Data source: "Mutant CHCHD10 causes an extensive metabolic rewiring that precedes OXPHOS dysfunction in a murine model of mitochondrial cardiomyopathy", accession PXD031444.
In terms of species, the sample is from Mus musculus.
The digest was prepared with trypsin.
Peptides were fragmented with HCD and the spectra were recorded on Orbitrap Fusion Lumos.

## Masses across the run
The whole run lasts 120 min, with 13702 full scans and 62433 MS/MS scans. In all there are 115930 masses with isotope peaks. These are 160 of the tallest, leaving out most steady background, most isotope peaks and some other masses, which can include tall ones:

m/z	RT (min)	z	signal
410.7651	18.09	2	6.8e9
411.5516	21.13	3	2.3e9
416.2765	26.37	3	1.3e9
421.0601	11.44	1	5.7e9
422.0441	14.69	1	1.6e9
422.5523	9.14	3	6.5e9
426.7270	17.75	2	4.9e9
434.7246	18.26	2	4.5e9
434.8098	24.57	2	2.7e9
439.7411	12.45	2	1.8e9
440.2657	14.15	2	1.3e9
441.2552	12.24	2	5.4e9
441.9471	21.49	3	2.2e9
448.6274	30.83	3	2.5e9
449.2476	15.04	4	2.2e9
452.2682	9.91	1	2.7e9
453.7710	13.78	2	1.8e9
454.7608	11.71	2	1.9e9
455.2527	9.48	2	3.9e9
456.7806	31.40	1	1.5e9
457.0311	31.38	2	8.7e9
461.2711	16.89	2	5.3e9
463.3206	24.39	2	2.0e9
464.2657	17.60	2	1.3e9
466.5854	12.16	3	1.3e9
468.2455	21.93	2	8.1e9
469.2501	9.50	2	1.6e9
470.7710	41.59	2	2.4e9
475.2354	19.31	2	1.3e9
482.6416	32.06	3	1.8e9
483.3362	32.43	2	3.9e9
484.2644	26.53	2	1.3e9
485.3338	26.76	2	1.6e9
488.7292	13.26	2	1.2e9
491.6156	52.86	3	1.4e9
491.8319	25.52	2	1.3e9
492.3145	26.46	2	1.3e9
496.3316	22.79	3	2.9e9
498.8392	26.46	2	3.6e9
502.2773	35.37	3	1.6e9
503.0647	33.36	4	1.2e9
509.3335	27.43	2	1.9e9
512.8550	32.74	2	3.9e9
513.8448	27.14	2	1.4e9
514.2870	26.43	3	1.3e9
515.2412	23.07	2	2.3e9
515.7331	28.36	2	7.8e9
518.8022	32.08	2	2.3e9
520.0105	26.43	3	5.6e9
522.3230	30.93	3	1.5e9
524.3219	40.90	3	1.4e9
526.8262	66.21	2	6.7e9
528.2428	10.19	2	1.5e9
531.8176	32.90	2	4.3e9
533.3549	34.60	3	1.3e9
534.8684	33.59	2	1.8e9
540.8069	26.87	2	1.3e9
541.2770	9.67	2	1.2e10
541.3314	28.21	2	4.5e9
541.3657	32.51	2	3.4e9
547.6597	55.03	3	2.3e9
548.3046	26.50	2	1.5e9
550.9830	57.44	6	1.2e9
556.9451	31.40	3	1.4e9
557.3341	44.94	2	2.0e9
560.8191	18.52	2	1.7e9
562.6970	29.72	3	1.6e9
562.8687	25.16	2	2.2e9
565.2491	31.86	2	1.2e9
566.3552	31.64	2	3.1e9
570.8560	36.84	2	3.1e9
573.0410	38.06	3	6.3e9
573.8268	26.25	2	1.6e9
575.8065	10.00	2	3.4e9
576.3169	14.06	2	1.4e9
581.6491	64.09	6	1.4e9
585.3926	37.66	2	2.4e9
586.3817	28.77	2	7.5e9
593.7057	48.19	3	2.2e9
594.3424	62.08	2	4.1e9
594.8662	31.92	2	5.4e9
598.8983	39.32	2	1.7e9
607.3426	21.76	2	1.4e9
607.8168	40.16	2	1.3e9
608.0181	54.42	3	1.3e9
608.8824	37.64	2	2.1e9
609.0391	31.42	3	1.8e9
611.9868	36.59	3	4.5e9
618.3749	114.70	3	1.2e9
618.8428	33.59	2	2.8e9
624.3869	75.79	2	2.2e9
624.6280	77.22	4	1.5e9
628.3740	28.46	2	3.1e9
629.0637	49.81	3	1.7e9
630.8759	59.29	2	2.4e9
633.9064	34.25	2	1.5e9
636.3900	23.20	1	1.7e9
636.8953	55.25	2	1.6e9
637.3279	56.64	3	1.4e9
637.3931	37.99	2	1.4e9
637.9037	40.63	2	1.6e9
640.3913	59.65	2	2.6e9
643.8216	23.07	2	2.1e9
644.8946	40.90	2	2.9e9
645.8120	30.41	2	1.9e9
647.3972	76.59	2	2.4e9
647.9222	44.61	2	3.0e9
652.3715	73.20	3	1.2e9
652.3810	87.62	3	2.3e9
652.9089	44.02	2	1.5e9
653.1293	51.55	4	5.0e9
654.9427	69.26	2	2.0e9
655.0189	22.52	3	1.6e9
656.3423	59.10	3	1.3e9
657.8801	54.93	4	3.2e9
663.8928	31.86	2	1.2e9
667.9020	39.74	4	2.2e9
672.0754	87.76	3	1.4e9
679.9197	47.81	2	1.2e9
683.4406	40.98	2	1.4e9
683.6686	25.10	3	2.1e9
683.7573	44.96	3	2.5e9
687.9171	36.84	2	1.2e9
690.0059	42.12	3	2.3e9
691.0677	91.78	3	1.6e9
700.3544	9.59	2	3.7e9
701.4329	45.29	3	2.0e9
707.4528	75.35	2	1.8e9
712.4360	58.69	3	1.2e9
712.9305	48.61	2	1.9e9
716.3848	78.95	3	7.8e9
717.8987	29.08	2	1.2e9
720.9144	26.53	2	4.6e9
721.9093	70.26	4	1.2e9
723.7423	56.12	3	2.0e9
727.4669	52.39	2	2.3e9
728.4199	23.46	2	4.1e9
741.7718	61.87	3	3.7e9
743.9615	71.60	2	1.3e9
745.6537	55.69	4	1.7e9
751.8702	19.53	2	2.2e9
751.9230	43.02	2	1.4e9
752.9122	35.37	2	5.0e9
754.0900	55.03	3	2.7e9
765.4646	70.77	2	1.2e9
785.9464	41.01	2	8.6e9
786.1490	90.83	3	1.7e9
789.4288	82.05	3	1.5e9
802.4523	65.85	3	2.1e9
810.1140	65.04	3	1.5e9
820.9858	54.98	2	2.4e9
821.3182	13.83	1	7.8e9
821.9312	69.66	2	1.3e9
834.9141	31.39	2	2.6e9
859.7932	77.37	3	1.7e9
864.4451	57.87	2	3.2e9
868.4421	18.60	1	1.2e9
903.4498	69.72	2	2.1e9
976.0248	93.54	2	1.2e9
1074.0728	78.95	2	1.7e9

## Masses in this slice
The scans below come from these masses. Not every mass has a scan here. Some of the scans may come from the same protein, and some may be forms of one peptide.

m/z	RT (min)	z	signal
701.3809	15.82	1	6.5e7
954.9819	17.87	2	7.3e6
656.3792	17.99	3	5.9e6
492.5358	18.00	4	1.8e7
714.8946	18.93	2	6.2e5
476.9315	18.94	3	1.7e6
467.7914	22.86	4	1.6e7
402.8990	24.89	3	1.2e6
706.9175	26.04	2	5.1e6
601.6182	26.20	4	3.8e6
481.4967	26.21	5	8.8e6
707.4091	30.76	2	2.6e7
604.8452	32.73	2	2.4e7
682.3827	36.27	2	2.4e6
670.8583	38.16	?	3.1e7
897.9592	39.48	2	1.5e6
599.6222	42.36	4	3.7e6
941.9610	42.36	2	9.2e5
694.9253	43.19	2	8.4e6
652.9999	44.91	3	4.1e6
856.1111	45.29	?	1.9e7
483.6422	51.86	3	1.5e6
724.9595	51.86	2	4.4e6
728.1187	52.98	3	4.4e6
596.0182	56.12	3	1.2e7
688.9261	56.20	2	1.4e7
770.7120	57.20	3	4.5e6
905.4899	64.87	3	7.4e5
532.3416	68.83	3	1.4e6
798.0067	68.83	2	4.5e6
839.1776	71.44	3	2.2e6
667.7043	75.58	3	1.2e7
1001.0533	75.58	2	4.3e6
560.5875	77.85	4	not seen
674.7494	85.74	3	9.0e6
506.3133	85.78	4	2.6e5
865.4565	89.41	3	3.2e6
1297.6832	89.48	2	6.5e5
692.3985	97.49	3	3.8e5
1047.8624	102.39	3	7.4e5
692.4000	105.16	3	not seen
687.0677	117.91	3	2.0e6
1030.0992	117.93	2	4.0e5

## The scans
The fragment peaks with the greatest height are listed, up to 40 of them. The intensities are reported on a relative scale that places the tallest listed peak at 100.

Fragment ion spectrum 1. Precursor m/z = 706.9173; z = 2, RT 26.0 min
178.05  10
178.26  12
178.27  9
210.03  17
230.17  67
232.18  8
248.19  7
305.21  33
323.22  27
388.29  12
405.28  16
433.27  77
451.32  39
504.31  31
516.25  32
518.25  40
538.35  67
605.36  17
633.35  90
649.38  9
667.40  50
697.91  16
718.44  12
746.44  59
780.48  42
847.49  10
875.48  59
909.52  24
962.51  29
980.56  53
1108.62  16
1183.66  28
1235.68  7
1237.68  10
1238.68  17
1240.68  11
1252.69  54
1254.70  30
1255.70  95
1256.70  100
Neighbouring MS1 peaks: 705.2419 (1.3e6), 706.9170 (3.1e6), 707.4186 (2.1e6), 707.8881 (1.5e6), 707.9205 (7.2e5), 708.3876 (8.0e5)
Assignments: 451.32 is y1 | 538.35 is y2 | 667.40 is y3 | 780.48 is y4 | 909.52 is y5 | 980.56 is y6 | 433.27 is b1 | 504.31 is b2 | 633.35 is b3 | 746.44 is b4 | 875.48 is b5 | 962.51 is b6 | 649.38 is y3-H2O | 405.28 is a1 | 605.36 is a3 | 718.44 is a4 | 847.49 is a5 | 697.91 is prec-H2O²⁺ | 305.21 is intact tag
Match: (+304.21)-QAEIESK(+304.21), probability 0.99
From: Paralemmin-1 (Palm, Q9Z0P4)

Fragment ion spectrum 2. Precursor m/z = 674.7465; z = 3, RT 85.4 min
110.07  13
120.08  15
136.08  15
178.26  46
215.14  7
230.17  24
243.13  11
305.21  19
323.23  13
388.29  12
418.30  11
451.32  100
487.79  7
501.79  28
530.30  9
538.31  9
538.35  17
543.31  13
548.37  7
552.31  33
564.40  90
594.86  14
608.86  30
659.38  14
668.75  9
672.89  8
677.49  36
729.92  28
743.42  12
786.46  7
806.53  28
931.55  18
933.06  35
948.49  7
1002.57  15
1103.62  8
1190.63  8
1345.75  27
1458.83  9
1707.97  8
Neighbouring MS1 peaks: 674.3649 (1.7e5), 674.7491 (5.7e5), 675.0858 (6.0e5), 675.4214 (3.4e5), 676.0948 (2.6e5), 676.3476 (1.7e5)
Assignments: 451.32 is y1 | 564.40 is y2 | 677.49 is y3 | 806.53 is y4 | 1002.57 is b6 | 501.79 is b6²⁺ | 1103.62 is b7 | 552.31 is b7²⁺ | 608.86 is b8²⁺ | 1345.75 is b9 | 1458.83 is b10 | 729.92 is b10²⁺ | 786.46 is b11²⁺ | 743.42 is b4-NH3 | 543.31 is b7-H2O²⁺ | 668.75 is prec-H2O³⁺ | 215.14 is int TL | 243.13 is int LE | 305.21 is intact tag
Match: (+304.21)-RMPALETLEILK(+304.21), probability 0.99
From: Pyruvate dehydrogenase phosphatase regulatory subunit, mitochondrial (Pdpr, Q7TSQ8)

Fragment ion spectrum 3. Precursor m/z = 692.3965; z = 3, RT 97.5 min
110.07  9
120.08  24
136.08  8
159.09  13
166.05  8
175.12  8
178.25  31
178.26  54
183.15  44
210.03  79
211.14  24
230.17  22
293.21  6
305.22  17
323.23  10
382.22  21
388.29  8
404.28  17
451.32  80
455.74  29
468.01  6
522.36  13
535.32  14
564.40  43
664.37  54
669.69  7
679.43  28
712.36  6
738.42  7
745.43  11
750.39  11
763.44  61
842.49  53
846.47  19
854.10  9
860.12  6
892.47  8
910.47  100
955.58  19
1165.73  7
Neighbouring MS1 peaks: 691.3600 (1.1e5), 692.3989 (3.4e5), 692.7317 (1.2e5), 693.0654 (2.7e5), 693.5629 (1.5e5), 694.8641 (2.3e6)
Assignments: 451.32 is y1 | 564.40 is y2 | 679.43 is y3 | 842.49 is y4 | 955.58 is y5 | 1165.73 is y7 | 404.28 is b1 | 535.32 is b2 | 664.37 is b3 | 763.44 is b4 | 910.47 is b5 | 745.43 is b4-H2O | 846.47 is b5-CH4SO | 183.15 is int PL-CO | 211.14 is int PL | 136.08 is Imm-Y | 305.22 is intact tag
Match: (+304.21)-VMEVM(+15.99)PLIYDLK(+304.21), probability 0.99
From: Pyruvate dehydrogenase phosphatase regulatory subunit, mitochondrial (Pdpr, Q7TSQ8)

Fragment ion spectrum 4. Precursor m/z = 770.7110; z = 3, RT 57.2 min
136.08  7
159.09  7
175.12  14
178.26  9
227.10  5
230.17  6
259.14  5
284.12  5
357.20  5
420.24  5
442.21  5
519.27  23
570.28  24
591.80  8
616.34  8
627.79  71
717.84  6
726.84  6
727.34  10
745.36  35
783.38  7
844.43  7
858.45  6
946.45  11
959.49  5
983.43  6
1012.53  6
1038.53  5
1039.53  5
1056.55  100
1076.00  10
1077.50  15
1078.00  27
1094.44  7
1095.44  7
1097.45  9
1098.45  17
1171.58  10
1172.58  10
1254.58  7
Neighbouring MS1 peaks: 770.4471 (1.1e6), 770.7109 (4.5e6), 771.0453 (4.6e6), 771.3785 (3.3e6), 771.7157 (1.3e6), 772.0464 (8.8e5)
Assignments: 175.12 is y1 | 519.27 is y4 | 745.36 is y6 | 858.45 is y7 | 959.49 is y8 | 1056.55 is y9 | 1171.58 is y10 | 420.24 is b1 | 570.28 is b7²⁺ | 1254.58 is b8 | 627.79 is b8²⁺ | 726.84 is b10²⁺ | 783.38 is b11²⁺ | 259.14 is y2-NH3 | 1038.53 is y9-H2O | 616.34 is b3-NH3 | 357.20 is b4-NH3²⁺ | 844.43 is b5-NH3 | 717.84 is b10-H2O²⁺ | 227.10 is int PE | 284.12 is int PEG | 136.08 is Imm-Y | 159.09 is Imm-W | 727.34 is b10²⁺ iso1 | 1039.53 is y9-H2O iso1 | 1172.58 is y10 iso1
Match: (+304.21)-DRGPMYDDPTLPEGWTR, probability 0.99
From: Methyl-CpG-binding protein 2 (Mecp2, Q9Z2D6)

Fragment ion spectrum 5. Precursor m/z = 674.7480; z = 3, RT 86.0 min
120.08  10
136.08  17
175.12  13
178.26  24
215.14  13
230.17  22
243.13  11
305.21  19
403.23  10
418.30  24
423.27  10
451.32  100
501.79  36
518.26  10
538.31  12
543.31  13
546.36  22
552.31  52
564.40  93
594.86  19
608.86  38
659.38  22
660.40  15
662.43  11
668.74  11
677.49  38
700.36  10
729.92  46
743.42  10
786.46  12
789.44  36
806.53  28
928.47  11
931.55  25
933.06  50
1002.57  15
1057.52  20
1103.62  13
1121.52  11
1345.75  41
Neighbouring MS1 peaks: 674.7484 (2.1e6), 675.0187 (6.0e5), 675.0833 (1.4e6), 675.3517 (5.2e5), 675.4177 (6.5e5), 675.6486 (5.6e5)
Same precursor as scan 2. Shared peaks include scan 2's b8²⁺, b9, b10²⁺, b11²⁺, y1, y2, y3 and y4.
Assignments: 451.32 is y1 | 564.40 is y2 | 677.49 is y3 | 806.53 is y4 | 1002.57 is b6 | 501.79 is b6²⁺ | 1103.62 is b7 | 552.31 is b7²⁺ | 608.86 is b8²⁺ | 1345.75 is b9 | 729.92 is b10²⁺ | 786.46 is b11²⁺ | 743.42 is b4-NH3 | 543.31 is b7-H2O²⁺ | 668.74 is prec-H2O³⁺ | 215.14 is int TL | 243.13 is int LE | 305.21 is intact tag
Match: (+304.21)-RMPALETLEILK(+304.21), probability 0.99
From: Pyruvate dehydrogenase phosphatase regulatory subunit, mitochondrial (Pdpr, Q7TSQ8)

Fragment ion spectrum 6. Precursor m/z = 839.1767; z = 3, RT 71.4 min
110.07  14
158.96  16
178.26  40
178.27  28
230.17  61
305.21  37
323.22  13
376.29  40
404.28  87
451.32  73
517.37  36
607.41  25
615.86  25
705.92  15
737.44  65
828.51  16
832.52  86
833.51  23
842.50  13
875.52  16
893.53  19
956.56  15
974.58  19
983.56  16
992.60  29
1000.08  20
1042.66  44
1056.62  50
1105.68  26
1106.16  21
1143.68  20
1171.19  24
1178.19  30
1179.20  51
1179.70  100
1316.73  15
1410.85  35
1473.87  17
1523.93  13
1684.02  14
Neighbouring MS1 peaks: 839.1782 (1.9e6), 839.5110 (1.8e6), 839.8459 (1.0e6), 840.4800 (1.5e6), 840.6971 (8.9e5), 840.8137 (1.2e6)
Assignments: 451.32 is y1 | 607.41 is y3 | 832.52 is y5 | 1042.66 is y7 | 1410.85 is y10 | 705.92 is y10²⁺ | 1523.93 is y11 | 956.56 is y15²⁺ | 1000.08 is y16²⁺ | 1056.62 is y17²⁺ | 404.28 is b1 | 517.37 is b2 | 893.53 is b6 | 992.60 is b7 | 1105.68 is b8 | 1473.87 is b11 | 737.44 is b11²⁺ | 842.50 is b13²⁺ | 983.56 is b16²⁺ | 875.52 is b6-H2O | 974.58 is b7-H2O | 376.29 is a1 | 833.51 is prec-NH3³⁺ | 305.21 is intact tag
Match: (+304.21)-VLSSTTVLPRDPLPQGVK(+304.21), probability 0.99
From: Paralemmin-1 (Palm, Q9Z0P4)

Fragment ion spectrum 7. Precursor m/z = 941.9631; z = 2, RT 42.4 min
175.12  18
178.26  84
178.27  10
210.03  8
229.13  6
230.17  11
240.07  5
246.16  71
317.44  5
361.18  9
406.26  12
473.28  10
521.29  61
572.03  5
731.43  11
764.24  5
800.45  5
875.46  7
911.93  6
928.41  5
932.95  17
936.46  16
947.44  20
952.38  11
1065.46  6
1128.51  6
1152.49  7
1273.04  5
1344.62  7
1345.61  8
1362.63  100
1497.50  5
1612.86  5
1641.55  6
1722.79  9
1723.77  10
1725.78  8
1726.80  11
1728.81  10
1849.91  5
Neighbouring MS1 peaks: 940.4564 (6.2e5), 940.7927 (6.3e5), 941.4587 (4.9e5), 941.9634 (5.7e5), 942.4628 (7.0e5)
Assignments: 175.12 is y1 | 246.16 is y2 | 361.18 is y3 | 952.38 is y8 | 1065.46 is y9 | 1152.49 is y10 | 1362.63 is y12 | 406.26 is b1 | 521.29 is b2 | 731.43 is b4 | 229.13 is y2-NH3 | 1344.62 is y12-H2O | 1345.61 is y12-NH3 | 800.45 is b5-H2O | 932.95 is prec-H2O²⁺
Match: (+304.21)-TDPISLSNC(+57.02)TEDAR, probability 0.99
From: Optineurin (Optn, Q8K3K8)

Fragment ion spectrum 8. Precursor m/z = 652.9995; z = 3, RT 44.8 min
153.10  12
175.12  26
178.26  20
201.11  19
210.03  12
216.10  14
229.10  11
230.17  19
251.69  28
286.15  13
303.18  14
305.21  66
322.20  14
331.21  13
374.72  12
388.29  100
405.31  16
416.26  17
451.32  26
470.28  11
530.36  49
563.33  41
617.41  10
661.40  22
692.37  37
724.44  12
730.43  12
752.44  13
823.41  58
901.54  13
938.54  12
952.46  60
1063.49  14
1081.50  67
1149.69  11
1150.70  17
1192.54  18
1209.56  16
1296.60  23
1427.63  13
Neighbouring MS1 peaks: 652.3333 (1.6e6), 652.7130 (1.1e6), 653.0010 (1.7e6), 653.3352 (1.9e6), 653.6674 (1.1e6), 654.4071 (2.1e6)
Assignments: 175.12 is y1 | 303.18 is y2 | 416.26 is y3 | 563.33 is y4 | 692.37 is y5 | 823.41 is y6 | 952.46 is y7 | 1081.50 is y8 | 1209.56 is y9 | 1296.60 is y10 | 1427.63 is y11 | 530.36 is b2 | 661.40 is b3 | 331.21 is b3²⁺ | 374.72 is b4²⁺ | 286.15 is y2-NH3 | 1063.49 is y8-H2O | 1192.54 is y9-NH3 | 322.20 is b3-H2O²⁺ | 730.43 is b4-H2O | 405.31 is a1 | 201.11 is int PM-CO | 216.10 is int SQ | 229.10 is int PM | 305.21 is intact tag
Match: K(+304.21)PMSQEEMEFIQR, probability 0.90; else (+304.21)-KPMSQEEMEFIQR, probability 0.05
Same sequence; the site is what is uncertain.
From: Alpha-ketoglutarate dehydrogenase component 4 (Kgd4, Q9CQX8)

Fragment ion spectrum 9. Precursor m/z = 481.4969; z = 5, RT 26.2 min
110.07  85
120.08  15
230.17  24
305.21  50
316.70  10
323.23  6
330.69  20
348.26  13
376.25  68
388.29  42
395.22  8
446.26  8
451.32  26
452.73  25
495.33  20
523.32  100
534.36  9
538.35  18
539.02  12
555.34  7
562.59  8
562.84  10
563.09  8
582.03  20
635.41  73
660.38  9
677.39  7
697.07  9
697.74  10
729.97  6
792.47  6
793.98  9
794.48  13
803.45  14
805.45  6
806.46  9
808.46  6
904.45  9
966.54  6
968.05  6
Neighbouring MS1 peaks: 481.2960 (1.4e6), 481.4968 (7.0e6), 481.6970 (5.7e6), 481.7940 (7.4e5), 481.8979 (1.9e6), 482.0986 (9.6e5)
Assignments: 451.32 is y1 | 538.35 is y2 | 635.41 is y3 | 534.36 is y4²⁺ | 539.02 is y6³⁺ | 582.03 is y7³⁺ | 376.25 is b1 | 523.32 is b2 | 660.38 is b3 | 330.69 is b3²⁺ | 395.22 is b4²⁺ | 904.45 is b5 | 452.73 is b5²⁺ | 446.26 is b6³⁺ | 348.26 is a1 | 495.33 is a2 | 110.07 is Imm-H | 120.08 is Imm-F | 305.21 is intact tag
Match: (+304.21)-AFHEDK(+304.21)K(+304.21)PSK(+304.21), probability 0.99
From: PALM2-AKAP2 fusion protein (Pakap, O54931)

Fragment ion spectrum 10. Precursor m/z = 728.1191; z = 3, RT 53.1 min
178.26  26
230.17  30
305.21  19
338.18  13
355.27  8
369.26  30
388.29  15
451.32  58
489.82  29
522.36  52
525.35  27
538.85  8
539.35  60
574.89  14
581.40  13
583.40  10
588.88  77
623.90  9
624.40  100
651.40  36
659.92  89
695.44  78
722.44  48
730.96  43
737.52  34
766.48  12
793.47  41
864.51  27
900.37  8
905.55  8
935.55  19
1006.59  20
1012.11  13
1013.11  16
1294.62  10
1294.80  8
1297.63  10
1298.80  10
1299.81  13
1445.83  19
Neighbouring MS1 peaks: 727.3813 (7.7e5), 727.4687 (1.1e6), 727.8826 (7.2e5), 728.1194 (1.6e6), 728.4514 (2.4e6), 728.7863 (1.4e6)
Assignments: 451.32 is y1 | 522.36 is y2 | 651.40 is y3 | 722.44 is y4 | 793.47 is y5 | 864.51 is y6 | 935.55 is y7 | 1006.59 is y8 | 1445.83 is y13 | 737.52 is b1 | 369.26 is b1²⁺ | 489.82 is b4²⁺ | 539.35 is b5²⁺ | 588.88 is b6²⁺ | 624.40 is b7²⁺ | 659.92 is b8²⁺ | 695.44 is b9²⁺ | 730.96 is b10²⁺ | 766.48 is b11²⁺ | 305.21 is intact tag
Match: (+304.21)-K(+304.21)PGSVVAAAAAEAK(+304.21), probability 0.99
From: Methyl-CpG-binding protein 2 (Mecp2, Q9Z2D6)

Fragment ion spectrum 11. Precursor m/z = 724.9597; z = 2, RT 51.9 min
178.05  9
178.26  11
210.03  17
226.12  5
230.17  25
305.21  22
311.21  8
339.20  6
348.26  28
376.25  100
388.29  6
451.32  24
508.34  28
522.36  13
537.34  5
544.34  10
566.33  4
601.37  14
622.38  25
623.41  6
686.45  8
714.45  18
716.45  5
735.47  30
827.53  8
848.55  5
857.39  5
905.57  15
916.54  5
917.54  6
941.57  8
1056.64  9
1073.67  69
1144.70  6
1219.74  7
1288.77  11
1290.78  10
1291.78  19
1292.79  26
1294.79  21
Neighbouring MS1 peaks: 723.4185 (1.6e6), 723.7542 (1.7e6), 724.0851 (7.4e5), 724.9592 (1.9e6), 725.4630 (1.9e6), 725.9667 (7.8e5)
Assignments: 451.32 is y1 | 508.34 is y2 | 622.38 is y3 | 735.47 is y4 | 848.55 is y5 | 905.57 is y6 | 1073.67 is y8 | 537.34 is y8²⁺ | 376.25 is b1 | 544.34 is b3 | 601.37 is b4 | 714.45 is b5 | 827.53 is b6 | 941.57 is b7 | 1056.64 is y8-NH3 | 348.26 is a1 | 686.45 is a5 | 716.45 is prec-NH3²⁺ | 226.12 is int PAG | 339.20 is int PAGI | 566.33 is int PAGILN | 305.21 is intact tag
Match: (+304.21)-APAGILNGK(+304.21), probability 0.99
From: C-1-tetrahydrofolate synthase, cytoplasmic (Mthfd1, Q922D8)

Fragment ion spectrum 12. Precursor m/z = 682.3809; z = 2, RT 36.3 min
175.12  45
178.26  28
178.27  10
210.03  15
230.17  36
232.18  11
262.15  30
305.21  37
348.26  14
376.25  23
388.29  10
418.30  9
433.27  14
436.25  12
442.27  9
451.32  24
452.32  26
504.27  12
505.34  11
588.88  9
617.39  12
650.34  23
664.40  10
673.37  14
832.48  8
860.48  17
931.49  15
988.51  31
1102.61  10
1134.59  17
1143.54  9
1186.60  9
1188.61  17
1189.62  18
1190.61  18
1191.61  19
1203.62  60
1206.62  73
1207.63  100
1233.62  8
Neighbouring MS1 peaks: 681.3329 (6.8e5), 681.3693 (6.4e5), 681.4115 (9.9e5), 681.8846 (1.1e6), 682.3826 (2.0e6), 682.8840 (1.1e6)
Assignments: 175.12 is y1 | 262.15 is y2 | 504.27 is y4 | 931.49 is y8 | 433.27 is b1 | 617.39 is b3 | 860.48 is b5 | 1102.61 is b7 | 832.48 is a5 | 673.37 is prec-H2O²⁺ | 305.21 is intact tag
Match: (+304.21)-QALNEIESR, probability 0.99
From: Syntaxin-2 (Stx2, Q00262)

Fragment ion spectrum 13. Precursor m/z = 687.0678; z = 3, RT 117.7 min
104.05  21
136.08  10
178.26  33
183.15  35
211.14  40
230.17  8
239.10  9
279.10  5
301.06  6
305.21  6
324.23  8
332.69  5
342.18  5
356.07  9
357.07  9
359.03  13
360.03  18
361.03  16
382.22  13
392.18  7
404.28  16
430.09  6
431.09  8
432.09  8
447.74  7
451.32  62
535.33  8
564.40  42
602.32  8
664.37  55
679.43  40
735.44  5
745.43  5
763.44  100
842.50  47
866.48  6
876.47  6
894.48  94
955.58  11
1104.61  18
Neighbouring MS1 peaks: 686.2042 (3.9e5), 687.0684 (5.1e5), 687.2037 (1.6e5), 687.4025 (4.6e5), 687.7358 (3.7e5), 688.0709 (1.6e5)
Against scan 3, the neutral mass is about 15.99 Da lighter. Recurring here: scan 3's b2, b3, b4, y1, y2, y3, y4 and y5. Moved by the same mass: that scan's b5 to 894.48.
Assignments: 451.32 is y1 | 564.40 is y2 | 679.43 is y3 | 842.50 is y4 | 955.58 is y5 | 404.28 is b1 | 535.33 is b2 | 664.37 is b3 | 763.44 is b4 | 894.48 is b5 | 1104.61 is b7 | 745.43 is b4-H2O | 876.47 is b5-H2O | 735.44 is a4 | 866.48 is a5 | 183.15 is int PL-CO | 211.14 is int PL | 279.10 is int YD | 324.23 is int PLI | 342.18 is int MPL | 392.18 is int IYD | 602.32 is int PLIYD | 104.05 is Imm-M | 136.08 is Imm-Y | 305.21 is intact tag
Match: (+304.21)-VMEVMPLIYDLK(+304.21), probability 0.99
From: Pyruvate dehydrogenase phosphatase regulatory subunit, mitochondrial (Pdpr, Q7TSQ8)

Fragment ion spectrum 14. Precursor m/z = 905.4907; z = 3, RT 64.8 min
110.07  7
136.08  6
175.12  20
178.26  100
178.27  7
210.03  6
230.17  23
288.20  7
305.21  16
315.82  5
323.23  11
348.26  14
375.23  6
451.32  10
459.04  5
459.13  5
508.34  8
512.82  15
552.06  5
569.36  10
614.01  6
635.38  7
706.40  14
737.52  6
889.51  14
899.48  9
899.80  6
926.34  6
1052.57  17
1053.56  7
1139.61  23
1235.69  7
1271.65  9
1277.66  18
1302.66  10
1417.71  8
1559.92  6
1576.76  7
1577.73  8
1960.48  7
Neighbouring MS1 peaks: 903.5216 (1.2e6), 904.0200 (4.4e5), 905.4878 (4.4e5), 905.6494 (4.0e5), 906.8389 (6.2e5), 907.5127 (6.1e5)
Assignments: 175.12 is y1 | 288.20 is y2 | 375.23 is y3 | 889.51 is y8 | 1052.57 is y9 | 1139.61 is y10 | 1302.66 is y11 | 1576.76 is y13 | 737.52 is b1 | 512.82 is b4²⁺ | 569.36 is b5²⁺ | 706.40 is b7²⁺ | 899.48 is prec-NH3³⁺ | 136.08 is Imm-Y | 305.21 is intact tag
Match: (+304.21)-K(+304.21)GTEIC(+57.02)NYSYSSNILSIR with an M+1 precursor, probability 0.99
From: WD repeat domain phosphoinositide-interacting protein 1 (Wipi1, Q8R3E3)

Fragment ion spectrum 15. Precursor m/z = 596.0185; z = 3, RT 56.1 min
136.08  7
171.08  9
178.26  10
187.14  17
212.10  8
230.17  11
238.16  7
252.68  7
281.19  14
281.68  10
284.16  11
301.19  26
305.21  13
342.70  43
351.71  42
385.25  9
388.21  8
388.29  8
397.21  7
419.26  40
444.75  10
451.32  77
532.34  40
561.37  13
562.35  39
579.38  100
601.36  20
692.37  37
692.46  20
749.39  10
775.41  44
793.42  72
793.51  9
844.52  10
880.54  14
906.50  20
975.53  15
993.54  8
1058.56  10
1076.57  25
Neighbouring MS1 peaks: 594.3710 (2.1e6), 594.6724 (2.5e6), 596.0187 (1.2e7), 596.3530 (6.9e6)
Assignments: 451.32 is y1 | 579.38 is y2 | 692.46 is y3 | 793.51 is y4 | 880.54 is y5 | 419.26 is b1 | 532.34 is b2 | 692.37 is b3 | 793.42 is b4 | 906.50 is b5 | 993.54 is b6 | 561.37 is y2-H2O | 562.35 is y2-NH3 | 281.68 is y2-NH3²⁺ | 775.41 is b4-H2O | 975.53 is b6-H2O | 1076.57 is b7-H2O | 305.21 is intact tag
Match: (+304.21)-NIC(+57.02)TLSTIQK(+304.21), probability 0.99
From: WD repeat domain phosphoinositide-interacting protein 1 (Wipi1, Q8R3E3)

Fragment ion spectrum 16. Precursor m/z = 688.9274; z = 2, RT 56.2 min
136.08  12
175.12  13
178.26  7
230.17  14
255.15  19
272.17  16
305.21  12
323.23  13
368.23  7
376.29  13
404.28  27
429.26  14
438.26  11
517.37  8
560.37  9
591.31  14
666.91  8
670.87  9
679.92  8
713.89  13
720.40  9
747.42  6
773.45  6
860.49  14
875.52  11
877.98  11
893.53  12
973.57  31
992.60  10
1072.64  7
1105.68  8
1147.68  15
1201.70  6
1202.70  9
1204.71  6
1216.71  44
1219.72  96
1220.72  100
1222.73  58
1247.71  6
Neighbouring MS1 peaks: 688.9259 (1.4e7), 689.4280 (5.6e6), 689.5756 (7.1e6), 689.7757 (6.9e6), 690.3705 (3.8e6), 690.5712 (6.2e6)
Against scan 6, this peptide measures about 1138.67 Da lighter. Shared peaks include that scan's b1, b2, b6, b7 and b8. Shifted by that mass: that scan's y10 to 272.17 (y2 here).
Assignments: 175.12 is y1 | 272.17 is y2 | 773.45 is y7 | 860.49 is y8 | 973.57 is y9 | 404.28 is b1 | 517.37 is b2 | 893.53 is b6 | 992.60 is b7 | 1105.68 is b8 | 255.15 is y2-NH3 | 368.23 is y3-NH3 | 875.52 is b6-H2O | 376.29 is a1 | 679.92 is prec-H2O²⁺ | 305.21 is intact tag
Match: (+304.21)-VLSSTTVLPR, probability 0.99
From: Paralemmin-1 (Palm, Q9Z0P4)

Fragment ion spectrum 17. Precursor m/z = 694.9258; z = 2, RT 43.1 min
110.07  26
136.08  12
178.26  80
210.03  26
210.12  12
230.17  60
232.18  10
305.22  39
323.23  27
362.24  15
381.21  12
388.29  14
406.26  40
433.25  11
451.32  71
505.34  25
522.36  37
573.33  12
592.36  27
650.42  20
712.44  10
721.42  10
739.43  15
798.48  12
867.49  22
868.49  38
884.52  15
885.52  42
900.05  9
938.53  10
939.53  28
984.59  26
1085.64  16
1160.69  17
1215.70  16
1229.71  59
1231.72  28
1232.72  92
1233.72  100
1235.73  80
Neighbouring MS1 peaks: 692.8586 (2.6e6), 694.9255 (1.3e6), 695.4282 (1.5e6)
Assignments: 451.32 is y1 | 522.36 is y2 | 650.42 is y3 | 884.52 is y5 | 406.26 is b1 | 505.34 is b2 | 592.36 is b3 | 739.43 is b4 | 867.49 is b5 | 938.53 is b6 | 721.42 is b4-H2O | 305.22 is intact tag
Match: (+304.21)-TVSFQAK(+304.21), probability 0.99
From: Large ribosomal subunit protein mL63 (Mrpl57, Q9CQF8)

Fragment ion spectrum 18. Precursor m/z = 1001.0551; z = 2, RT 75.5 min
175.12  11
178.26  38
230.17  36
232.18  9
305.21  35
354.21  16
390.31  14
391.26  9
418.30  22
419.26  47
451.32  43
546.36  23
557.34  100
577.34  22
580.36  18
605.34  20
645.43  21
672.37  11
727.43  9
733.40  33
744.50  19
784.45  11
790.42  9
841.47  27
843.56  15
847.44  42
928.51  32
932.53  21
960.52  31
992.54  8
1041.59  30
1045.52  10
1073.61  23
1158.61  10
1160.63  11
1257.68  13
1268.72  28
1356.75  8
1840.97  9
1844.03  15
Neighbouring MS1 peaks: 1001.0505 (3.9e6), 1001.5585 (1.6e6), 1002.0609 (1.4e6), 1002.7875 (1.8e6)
Assignments: 451.32 is y1 | 580.36 is y2 | 727.43 is y3 | 784.45 is y4 | 841.47 is y5 | 928.51 is y6 | 1041.59 is y7 | 1268.72 is y10 | 419.26 is b1 | 605.34 is b2 | 733.40 is b3 | 790.42 is b4 | 847.44 is b5 | 960.52 is b6 | 1073.61 is b7 | 1160.63 is b8 | 391.26 is a1 | 577.34 is a2 | 932.53 is a6 | 992.54 is prec-NH3²⁺ | 305.21 is intact tag
Match: (+304.21)-NWQGGILSGGFEK(+304.21), probability 0.99
From: Pyruvate dehydrogenase phosphatase regulatory subunit, mitochondrial (Pdpr, Q7TSQ8)

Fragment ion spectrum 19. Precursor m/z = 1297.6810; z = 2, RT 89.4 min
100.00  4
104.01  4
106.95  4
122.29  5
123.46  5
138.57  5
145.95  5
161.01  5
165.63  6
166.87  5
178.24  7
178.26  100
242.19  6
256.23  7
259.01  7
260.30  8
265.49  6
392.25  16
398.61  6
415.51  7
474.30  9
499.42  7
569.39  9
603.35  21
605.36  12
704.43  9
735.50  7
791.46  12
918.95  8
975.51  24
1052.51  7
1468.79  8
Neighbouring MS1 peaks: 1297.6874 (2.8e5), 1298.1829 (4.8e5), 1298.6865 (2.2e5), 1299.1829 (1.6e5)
Assignments: 474.30 is y4 | 603.35 is y5 | 975.51 is y9 | 392.25 is b1 | 605.36 is b3 | 704.43 is b4 | 791.46 is b5
Match: (+304.21)-SVNVSLTQEELDSGLDELSVR, probability 0.90
From: PALM2-AKAP2 fusion protein (Pakap, O54931)

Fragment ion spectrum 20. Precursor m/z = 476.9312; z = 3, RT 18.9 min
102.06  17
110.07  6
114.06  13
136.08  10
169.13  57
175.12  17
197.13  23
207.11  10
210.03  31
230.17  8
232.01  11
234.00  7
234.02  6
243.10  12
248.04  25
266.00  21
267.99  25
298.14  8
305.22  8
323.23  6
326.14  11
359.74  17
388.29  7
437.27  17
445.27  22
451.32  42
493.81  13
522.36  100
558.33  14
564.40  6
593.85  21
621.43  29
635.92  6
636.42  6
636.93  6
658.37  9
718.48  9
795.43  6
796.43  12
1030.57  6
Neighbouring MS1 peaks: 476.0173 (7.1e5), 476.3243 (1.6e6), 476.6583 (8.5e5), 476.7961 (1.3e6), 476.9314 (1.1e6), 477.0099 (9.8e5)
Assignments: 175.12 is y1 | 437.27 is y4²⁺ | 493.81 is y5²⁺ | 558.33 is y6²⁺ | 593.85 is y7²⁺ | 658.37 is y8²⁺ | 114.06 is b1 | 243.10 is b2 | 102.06 is Imm-E | 110.07 is Imm-H | 305.22 is intact tag
Match: (+42.01)-AEAELHK(+304.21)ER, probability 0.99
From: PALM2-AKAP2 fusion protein (Pakap, O54931)

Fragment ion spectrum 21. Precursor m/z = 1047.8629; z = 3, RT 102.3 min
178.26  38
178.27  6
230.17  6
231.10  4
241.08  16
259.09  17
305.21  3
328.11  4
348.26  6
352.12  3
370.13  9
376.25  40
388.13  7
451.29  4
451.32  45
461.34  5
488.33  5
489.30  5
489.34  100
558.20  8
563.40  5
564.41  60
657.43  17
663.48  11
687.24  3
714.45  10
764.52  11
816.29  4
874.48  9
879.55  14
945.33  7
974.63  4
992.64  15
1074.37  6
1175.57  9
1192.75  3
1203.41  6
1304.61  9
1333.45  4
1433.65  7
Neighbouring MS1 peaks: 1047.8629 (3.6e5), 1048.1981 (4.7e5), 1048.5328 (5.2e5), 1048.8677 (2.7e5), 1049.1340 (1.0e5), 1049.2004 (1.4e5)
Assignments: 451.32 is y1 | 564.41 is y2 | 663.48 is y3 | 764.52 is y4 | 879.55 is y5 | 992.64 is y6 | 1192.75 is y8 | 376.25 is b1 | 489.34 is b2 | 657.43 is b4 | 714.45 is b5 | 874.48 is b6 | 1175.57 is b9 | 1304.61 is b10 | 1433.65 is b11 | 974.63 is y6-H2O | 348.26 is a1 | 461.34 is a2 | 231.10 is int EE-CO | 241.08 is int EE-H2O | 259.09 is int EE | 370.13 is int EEE-H2O | 388.13 is int EEE | 558.20 is int PAGC(+57.02)GD | 305.21 is intact tag
Match: (+304.21)-AIPAGC(+57.02)GDEEEEEEESILDTVLK(+304.21), probability 0.99
From: Complexin-2 (Cplx2, P84086)

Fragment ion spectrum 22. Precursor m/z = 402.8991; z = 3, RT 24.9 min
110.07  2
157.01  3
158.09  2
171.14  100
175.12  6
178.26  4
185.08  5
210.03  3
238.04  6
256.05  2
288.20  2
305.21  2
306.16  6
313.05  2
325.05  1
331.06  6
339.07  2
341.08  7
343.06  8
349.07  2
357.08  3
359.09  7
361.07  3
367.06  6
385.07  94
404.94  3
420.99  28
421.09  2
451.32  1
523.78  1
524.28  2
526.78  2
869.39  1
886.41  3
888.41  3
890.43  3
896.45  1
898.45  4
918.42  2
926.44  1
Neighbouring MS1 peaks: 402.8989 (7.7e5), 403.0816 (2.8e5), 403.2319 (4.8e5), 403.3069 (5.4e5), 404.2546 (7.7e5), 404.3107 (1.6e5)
Assignments: nothing assigned
Match: no reliable match

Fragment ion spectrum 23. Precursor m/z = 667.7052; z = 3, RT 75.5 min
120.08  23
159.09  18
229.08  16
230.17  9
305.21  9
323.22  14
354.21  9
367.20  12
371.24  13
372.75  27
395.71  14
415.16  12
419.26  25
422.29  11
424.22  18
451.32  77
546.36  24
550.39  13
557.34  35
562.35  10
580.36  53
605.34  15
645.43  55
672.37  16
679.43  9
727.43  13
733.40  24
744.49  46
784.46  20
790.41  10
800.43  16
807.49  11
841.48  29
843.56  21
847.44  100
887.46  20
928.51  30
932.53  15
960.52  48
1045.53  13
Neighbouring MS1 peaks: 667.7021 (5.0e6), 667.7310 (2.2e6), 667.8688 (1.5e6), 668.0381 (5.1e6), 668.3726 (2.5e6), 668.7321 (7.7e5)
Same neutral mass as scan 18, at another charge and at about the same time. The peaks in common include scan 18's b5, b6, y1, y2, y3, y4, y5 and y6.
Assignments: 451.32 is y1 | 580.36 is y2 | 727.43 is y3 | 784.46 is y4 | 841.48 is y5 | 928.51 is y6 | 419.26 is b1 | 605.34 is b2 | 733.40 is b3 | 847.44 is b5 | 960.52 is b6 | 562.35 is y2-H2O | 932.53 is a6 | 120.08 is Imm-F | 159.09 is Imm-W | 305.21 is intact tag
Match: (+304.21)-NWQGGILSGGFEK(+304.21), probability 0.99
From: Pyruvate dehydrogenase phosphatase regulatory subunit, mitochondrial (Pdpr, Q7TSQ8)

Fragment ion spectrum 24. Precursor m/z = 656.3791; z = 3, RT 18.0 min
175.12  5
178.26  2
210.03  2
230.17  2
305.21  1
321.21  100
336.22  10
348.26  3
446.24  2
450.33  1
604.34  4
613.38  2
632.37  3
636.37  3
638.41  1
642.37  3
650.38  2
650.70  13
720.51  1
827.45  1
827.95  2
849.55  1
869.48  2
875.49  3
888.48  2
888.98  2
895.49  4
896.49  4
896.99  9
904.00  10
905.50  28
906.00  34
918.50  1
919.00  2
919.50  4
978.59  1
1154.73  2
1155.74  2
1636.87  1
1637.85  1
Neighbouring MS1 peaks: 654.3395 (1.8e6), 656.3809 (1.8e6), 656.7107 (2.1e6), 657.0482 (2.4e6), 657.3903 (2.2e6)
Assignments: 175.12 is y1 | 720.51 is y3 | 849.55 is y4 | 978.59 is y5 | 632.37 is y7²⁺ | 348.26 is a1 | 650.38 is prec-H2O³⁺ | 650.70 is prec-NH3³⁺ | 305.21 is intact tag
Match: (+304.21)-AAQEREEELK(+304.21)R, probability 0.90
From: PALM2-AKAP2 fusion protein (Pakap, O54931)

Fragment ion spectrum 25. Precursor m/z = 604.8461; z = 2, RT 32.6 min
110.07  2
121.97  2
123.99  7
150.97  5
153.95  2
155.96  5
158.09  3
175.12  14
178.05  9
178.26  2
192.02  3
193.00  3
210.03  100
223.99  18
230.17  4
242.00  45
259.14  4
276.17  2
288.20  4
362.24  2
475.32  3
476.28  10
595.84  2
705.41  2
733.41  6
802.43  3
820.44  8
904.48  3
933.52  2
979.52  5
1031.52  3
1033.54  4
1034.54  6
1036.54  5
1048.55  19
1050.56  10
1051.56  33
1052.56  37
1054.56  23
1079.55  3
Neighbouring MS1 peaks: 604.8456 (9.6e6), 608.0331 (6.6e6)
Assignments: 175.12 is y1 | 276.17 is y2 | 476.28 is y4 | 362.24 is b1 | 475.32 is b2 | 733.41 is b4 | 820.44 is b5 | 933.52 is b6 | 158.09 is y1-NH3 | 259.14 is y2-NH3 | 802.43 is b5-H2O | 705.41 is a4 | 595.84 is prec-H2O²⁺
Match: (+304.21)-GLEESITR, probability 0.90
From: Paralemmin-1 (Palm, Q9Z0P4)

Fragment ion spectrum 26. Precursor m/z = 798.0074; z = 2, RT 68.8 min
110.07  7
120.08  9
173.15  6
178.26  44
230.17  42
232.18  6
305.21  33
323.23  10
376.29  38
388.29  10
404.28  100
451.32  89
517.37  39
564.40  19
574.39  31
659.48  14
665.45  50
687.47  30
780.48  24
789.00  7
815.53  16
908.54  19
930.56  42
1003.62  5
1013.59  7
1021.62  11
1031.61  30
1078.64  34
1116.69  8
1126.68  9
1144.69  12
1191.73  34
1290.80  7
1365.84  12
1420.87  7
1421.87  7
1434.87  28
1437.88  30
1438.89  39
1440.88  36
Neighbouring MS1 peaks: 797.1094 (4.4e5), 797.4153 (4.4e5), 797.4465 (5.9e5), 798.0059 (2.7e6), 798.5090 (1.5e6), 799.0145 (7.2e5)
Assignments: 451.32 is y1 | 564.40 is y2 | 665.45 is y3 | 780.48 is y4 | 908.54 is y5 | 1021.62 is y6 | 1078.64 is y7 | 1191.73 is y8 | 404.28 is b1 | 517.37 is b2 | 574.39 is b3 | 687.47 is b4 | 815.53 is b5 | 930.56 is b6 | 1031.61 is b7 | 1144.69 is b8 | 1003.62 is y6-H2O | 1013.59 is b7-H2O | 1126.68 is b8-H2O | 376.29 is a1 | 659.48 is a4 | 1116.69 is a8 | 789.00 is prec-H2O²⁺ | 305.21 is intact tag
Match: (+304.21)-VLGLQDTIK(+304.21), probability 0.99
From: Paralemmin-1 (Palm, Q9Z0P4)

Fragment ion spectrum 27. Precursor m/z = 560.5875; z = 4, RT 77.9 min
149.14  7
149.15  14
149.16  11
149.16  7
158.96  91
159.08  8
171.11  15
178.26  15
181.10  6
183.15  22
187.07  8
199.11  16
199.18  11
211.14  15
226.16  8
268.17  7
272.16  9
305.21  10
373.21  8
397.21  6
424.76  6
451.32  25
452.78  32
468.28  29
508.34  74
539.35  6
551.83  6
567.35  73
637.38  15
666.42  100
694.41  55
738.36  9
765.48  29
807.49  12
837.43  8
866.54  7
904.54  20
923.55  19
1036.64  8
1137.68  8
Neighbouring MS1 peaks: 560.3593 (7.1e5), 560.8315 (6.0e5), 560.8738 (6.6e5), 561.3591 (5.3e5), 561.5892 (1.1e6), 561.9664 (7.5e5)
Assignments: 451.32 is y1 | 226.16 is y1²⁺ | 508.34 is y2 | 637.38 is y3 | 694.41 is y4 | 807.49 is y5 | 904.54 is y6 | 452.78 is y6²⁺ | 551.83 is y8²⁺ | 468.28 is b1 | 567.35 is b2 | 666.42 is b3 | 765.48 is b4 | 866.54 is b5 | 923.55 is b6 | 1036.64 is b7 | 1137.68 is b8 | 539.35 is a2 | 159.08 is int TG | 171.11 is int GI | 181.10 is int TP-H2O | 183.15 is int PL-CO | 187.07 is int GE | 199.11 is int TP | 211.14 is int PL | 268.17 is int PLG | 272.16 is int TGI | 373.21 is int TGIT | 397.21 is int TPTP | 305.21 is intact tag
Match: (+304.21)-YVVVTGITPTPLGEGK(+304.21), probability 0.99
From: C-1-tetrahydrofolate synthase, cytoplasmic (Mthfd1, Q922D8)

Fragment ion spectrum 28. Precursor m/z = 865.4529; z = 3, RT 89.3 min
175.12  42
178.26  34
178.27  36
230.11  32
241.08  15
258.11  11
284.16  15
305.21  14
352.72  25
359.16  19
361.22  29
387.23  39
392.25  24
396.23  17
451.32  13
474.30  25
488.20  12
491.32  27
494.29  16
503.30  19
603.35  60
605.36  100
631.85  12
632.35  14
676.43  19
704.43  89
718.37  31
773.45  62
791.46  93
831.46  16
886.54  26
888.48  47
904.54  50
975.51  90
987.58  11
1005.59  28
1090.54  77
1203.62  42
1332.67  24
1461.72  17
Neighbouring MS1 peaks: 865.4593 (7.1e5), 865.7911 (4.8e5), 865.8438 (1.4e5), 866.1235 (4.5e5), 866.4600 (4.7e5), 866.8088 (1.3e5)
The same neutral mass as scan 19, in a different charge state and at about the same time. Recurring here: that scan's b1, b3, b4, b5, y4, y5 and y9.
Assignments: 175.12 is y1 | 361.22 is y3 | 474.30 is y4 | 603.35 is y5 | 718.37 is y6 | 831.46 is y7 | 888.48 is y8 | 975.51 is y9 | 1090.54 is y10 | 1203.62 is y11 | 1332.67 is y12 | 1461.72 is y13 | 392.25 is b1 | 491.32 is b2 | 605.36 is b3 | 704.43 is b4 | 791.46 is b5 | 904.54 is b6 | 1005.59 is b7 | 773.45 is b5-H2O | 886.54 is b6-H2O | 987.58 is b7-H2O | 676.43 is a4 | 230.11 is int TQ | 258.11 is int QE | 359.16 is int TQE | 488.20 is int TQEE | 305.21 is intact tag
Match: (+304.21)-SVNVSLTQEELDSGLDELSVR, probability 0.99
From: PALM2-AKAP2 fusion protein (Pakap, O54931)

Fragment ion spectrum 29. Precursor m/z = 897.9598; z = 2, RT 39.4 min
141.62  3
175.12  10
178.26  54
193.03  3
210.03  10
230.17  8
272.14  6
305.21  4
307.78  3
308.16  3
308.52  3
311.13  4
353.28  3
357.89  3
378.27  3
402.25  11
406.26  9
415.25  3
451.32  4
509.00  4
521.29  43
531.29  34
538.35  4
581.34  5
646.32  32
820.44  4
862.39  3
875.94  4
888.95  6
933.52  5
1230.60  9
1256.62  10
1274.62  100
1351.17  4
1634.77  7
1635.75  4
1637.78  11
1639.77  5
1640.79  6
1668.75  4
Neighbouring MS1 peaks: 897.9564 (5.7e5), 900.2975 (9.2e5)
Assignments: 175.12 is y1 | 402.25 is y3 | 531.29 is y4 | 646.32 is y5 | 862.39 is y7 | 1274.62 is y11 | 406.26 is b1 | 521.29 is b2 | 820.44 is b5 | 933.52 is b6 | 272.14 is y2-NH3 | 1256.62 is y11-H2O | 378.27 is a1 | 888.95 is prec-H2O²⁺ | 305.21 is intact tag
Match: (+304.21)-TDPTTLTDDEINR, probability 0.99
From: C-1-tetrahydrofolate synthase, cytoplasmic (Mthfd1, Q922D8)

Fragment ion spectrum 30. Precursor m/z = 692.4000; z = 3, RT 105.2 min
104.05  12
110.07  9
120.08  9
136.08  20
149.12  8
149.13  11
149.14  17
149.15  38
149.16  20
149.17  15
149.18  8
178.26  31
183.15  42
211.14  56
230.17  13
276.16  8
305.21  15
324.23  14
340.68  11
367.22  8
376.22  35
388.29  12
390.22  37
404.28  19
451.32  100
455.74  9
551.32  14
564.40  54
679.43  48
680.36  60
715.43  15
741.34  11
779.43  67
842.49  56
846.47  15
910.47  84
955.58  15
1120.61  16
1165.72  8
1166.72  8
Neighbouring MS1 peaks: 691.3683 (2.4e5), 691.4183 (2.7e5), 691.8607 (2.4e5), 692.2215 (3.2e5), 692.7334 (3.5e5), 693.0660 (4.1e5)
Same precursor as scan 3, but 8 min later. A modification may sit on another residue here, which would move the fragments between the two sites. The peaks in common include that scan's b1, b5, y1, y2, y3, y4, y5 and y7.
Assignments: 451.32 is y1 | 564.40 is y2 | 679.43 is y3 | 842.49 is y4 | 955.58 is y5 | 1165.72 is y7 | 404.28 is b1 | 551.32 is b2 | 680.36 is b3 | 779.43 is b4 | 910.47 is b5 | 1120.61 is b7 | 715.43 is b4-CH4SO | 846.47 is b5-CH4SO | 183.15 is int PL-CO | 211.14 is int PL | 324.23 is int PLI | 104.05 is Imm-M | 136.08 is Imm-Y | 305.21 is intact tag | 1166.72 is y7 iso1
Match: (+304.21)-VM(+15.99)EVMPLIYDLK(+304.21), probability 0.99
From: Pyruvate dehydrogenase phosphatase regulatory subunit, mitochondrial (Pdpr, Q7TSQ8)

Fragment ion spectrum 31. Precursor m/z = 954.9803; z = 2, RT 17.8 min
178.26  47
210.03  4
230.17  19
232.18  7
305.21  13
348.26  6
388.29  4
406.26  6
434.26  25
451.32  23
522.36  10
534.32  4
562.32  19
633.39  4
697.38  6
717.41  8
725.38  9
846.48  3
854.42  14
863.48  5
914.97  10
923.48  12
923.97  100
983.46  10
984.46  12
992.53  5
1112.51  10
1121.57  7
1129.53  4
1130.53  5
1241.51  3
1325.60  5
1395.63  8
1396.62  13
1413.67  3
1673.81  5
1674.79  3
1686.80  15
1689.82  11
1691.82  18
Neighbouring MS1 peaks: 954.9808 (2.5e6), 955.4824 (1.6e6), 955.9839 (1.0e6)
Assignments: nothing assigned
Match: no reliable match

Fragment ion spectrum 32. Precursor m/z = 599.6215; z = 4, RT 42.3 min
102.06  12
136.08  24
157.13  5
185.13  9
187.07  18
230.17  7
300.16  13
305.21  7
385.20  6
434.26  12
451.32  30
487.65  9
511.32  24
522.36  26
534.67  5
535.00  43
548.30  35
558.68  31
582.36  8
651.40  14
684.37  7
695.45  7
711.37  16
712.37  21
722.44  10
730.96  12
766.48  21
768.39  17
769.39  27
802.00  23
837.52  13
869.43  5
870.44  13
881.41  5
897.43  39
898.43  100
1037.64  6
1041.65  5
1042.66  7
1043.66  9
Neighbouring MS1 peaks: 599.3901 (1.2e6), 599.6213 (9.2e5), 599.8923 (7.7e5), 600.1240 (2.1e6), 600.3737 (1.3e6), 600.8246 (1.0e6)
Against scan 10, this peptide measures about 213.12 Da heavier. Recurring here: scan 10's y1, y2, y3 and y4. Shifted by that mass, divided by the ion's charge: that scan's b6²⁺ to 695.45 (b8²⁺ here), b7²⁺ to 730.96 (b9²⁺ here), b8²⁺ to 766.48 (b10²⁺ here), b9²⁺ to 802.00 (b11²⁺ here), b10²⁺ to 837.52 (b12²⁺ here).
Assignments: 451.32 is y1 | 522.36 is y2 | 651.40 is y3 | 722.44 is y4 | 695.45 is b8²⁺ | 730.96 is b9²⁺ | 487.65 is b9³⁺ | 766.48 is b10²⁺ | 511.32 is b10³⁺ | 802.00 is b11²⁺ | 535.00 is b11³⁺ | 837.52 is b12²⁺ | 558.68 is b12³⁺ | 582.36 is b13³⁺ | 102.06 is Imm-E | 305.21 is intact tag
Match: (+304.21)-GRK(+304.21)PGSVVAAAAAEAK(+304.21), probability 0.99
From: Methyl-CpG-binding protein 2 (Mecp2, Q9Z2D6)

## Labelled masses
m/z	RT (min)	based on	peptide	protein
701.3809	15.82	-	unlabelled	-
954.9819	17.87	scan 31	unlabelled	-
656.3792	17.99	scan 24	(+304.21)-AAQEREEELK(+304.21)R	Pakap
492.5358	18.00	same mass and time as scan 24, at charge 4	(+304.21)-AAQEREEELK(+304.21)R	Pakap
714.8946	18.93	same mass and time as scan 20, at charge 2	(+42.01)-AEAELHK(+304.21)ER	Pakap
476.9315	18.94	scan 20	(+42.01)-AEAELHK(+304.21)ER	Pakap
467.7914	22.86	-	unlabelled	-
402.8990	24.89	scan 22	unlabelled	-
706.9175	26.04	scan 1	(+304.21)-QAEIESK(+304.21)	Palm
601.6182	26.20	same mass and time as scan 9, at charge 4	(+304.21)-AFHEDK(+304.21)K(+304.21)PSK(+304.21)	Pakap
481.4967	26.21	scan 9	(+304.21)-AFHEDK(+304.21)K(+304.21)PSK(+304.21)	Pakap
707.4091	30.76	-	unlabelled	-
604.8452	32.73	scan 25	(+304.21)-GLEESITR	Palm
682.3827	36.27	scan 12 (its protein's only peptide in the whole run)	(+304.21)-QALNEIESR	Stx2 (rests on one peptide)
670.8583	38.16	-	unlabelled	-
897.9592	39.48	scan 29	(+304.21)-TDPTTLTDDEINR	Mthfd1
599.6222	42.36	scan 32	(+304.21)-GRK(+304.21)PGSVVAAAAAEAK(+304.21)	Mecp2
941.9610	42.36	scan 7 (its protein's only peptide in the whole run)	(+304.21)-TDPISLSNC(+57.02)TEDAR	Optn (rests on one peptide)
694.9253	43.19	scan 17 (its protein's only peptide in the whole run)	(+304.21)-TVSFQAK(+304.21)	Mrpl57 (rests on one peptide)
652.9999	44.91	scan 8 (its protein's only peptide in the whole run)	K(+304.21)PMSQEEMEFIQR (site uncertain)	Kgd4 (rests on one peptide)
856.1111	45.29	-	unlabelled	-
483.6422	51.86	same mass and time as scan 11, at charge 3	(+304.21)-APAGILNGK(+304.21)	Mthfd1
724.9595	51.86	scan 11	(+304.21)-APAGILNGK(+304.21)	Mthfd1
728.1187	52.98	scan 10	(+304.21)-K(+304.21)PGSVVAAAAAEAK(+304.21)	Mecp2
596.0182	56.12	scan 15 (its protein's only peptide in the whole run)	(+304.21)-NIC(+57.02)TLSTIQK(+304.21)	Wipi1 (rests on one peptide)
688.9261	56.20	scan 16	(+304.21)-VLSSTTVLPR	Palm
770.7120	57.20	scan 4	(+304.21)-DRGPMYDDPTLPEGWTR	Mecp2
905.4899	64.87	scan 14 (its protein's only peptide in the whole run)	(+304.21)-K(+304.21)GTEIC(+57.02)NYSYSSNILSIR with an M+1 precursor	Wipi1 (rests on one peptide)
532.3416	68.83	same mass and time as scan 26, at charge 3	(+304.21)-VLGLQDTIK(+304.21)	Palm
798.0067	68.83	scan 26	(+304.21)-VLGLQDTIK(+304.21)	Palm
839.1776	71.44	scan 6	(+304.21)-VLSSTTVLPRDPLPQGVK(+304.21)	Palm
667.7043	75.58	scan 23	(+304.21)-NWQGGILSGGFEK(+304.21)	Pdpr
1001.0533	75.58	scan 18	(+304.21)-NWQGGILSGGFEK(+304.21)	Pdpr
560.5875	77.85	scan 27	(+304.21)-YVVVTGITPTPLGEGK(+304.21)	Mthfd1
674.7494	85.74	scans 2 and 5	(+304.21)-RMPALETLEILK(+304.21)	Pdpr
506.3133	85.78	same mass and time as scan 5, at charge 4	(+304.21)-RMPALETLEILK(+304.21)	Pdpr
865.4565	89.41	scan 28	(+304.21)-SVNVSLTQEELDSGLDELSVR	Pakap
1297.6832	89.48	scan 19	(+304.21)-SVNVSLTQEELDSGLDELSVR	Pakap
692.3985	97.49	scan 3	(+304.21)-VMEVM(+15.99)PLIYDLK(+304.21)	Pdpr
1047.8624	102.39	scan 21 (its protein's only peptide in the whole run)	(+304.21)-AIPAGC(+57.02)GDEEEEEEESILDTVLK(+304.21)	Cplx2 (rests on one peptide)
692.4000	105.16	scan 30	(+304.21)-VM(+15.99)EVMPLIYDLK(+304.21)	Pdpr
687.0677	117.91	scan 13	(+304.21)-VMEVMPLIYDLK(+304.21)	Pdpr
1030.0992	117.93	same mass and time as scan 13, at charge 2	(+304.21)-VMEVMPLIYDLK(+304.21)	Pdpr

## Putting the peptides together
- Scans 1, 6, 16, 25 and 26: 5 peptides of Paralemmin-1 (Palm, Q9Z0P4). These scans cover residues 25-31, 83-90, 186-203 and 316-324 of its 383 residues.
- Scans 2, 3, 5, 13, 18, 23 and 30: 3 peptides of Pyruvate dehydrogenase phosphatase regulatory subunit, mitochondrial (Pdpr, Q7TSQ8). These scans cover residues 294-306, 341-352 and 433-444 of its 878 residues.
- Scans 4, 10 and 32: 3 peptides of Methyl-CpG-binding protein 2 (Mecp2, Q9Z2D6). These scans cover residues 90-106 and 269-284 of its 484 residues.
- Scans 9, 19, 20, 24 and 28: 4 peptides of PALM2-AKAP2 fusion protein (Pakap, O54931). These scans cover residues 2-10, 379-388, 678-698 and 944-954 of its 1089 residues.
- Scans 11, 27 and 29: 3 peptides of C-1-tetrahydrofolate synthase, cytoplasmic (Mthfd1, Q922D8). These scans cover residues 2-10, 371-386 and 505-517 of its 935 residues.
- Scans 14 and 15: 2 peptides of WD repeat domain phosphoinositide-interacting protein 1 (Wipi1, Q8R3E3). These scans cover residues 90-107 and 316-325 of its 446 residues.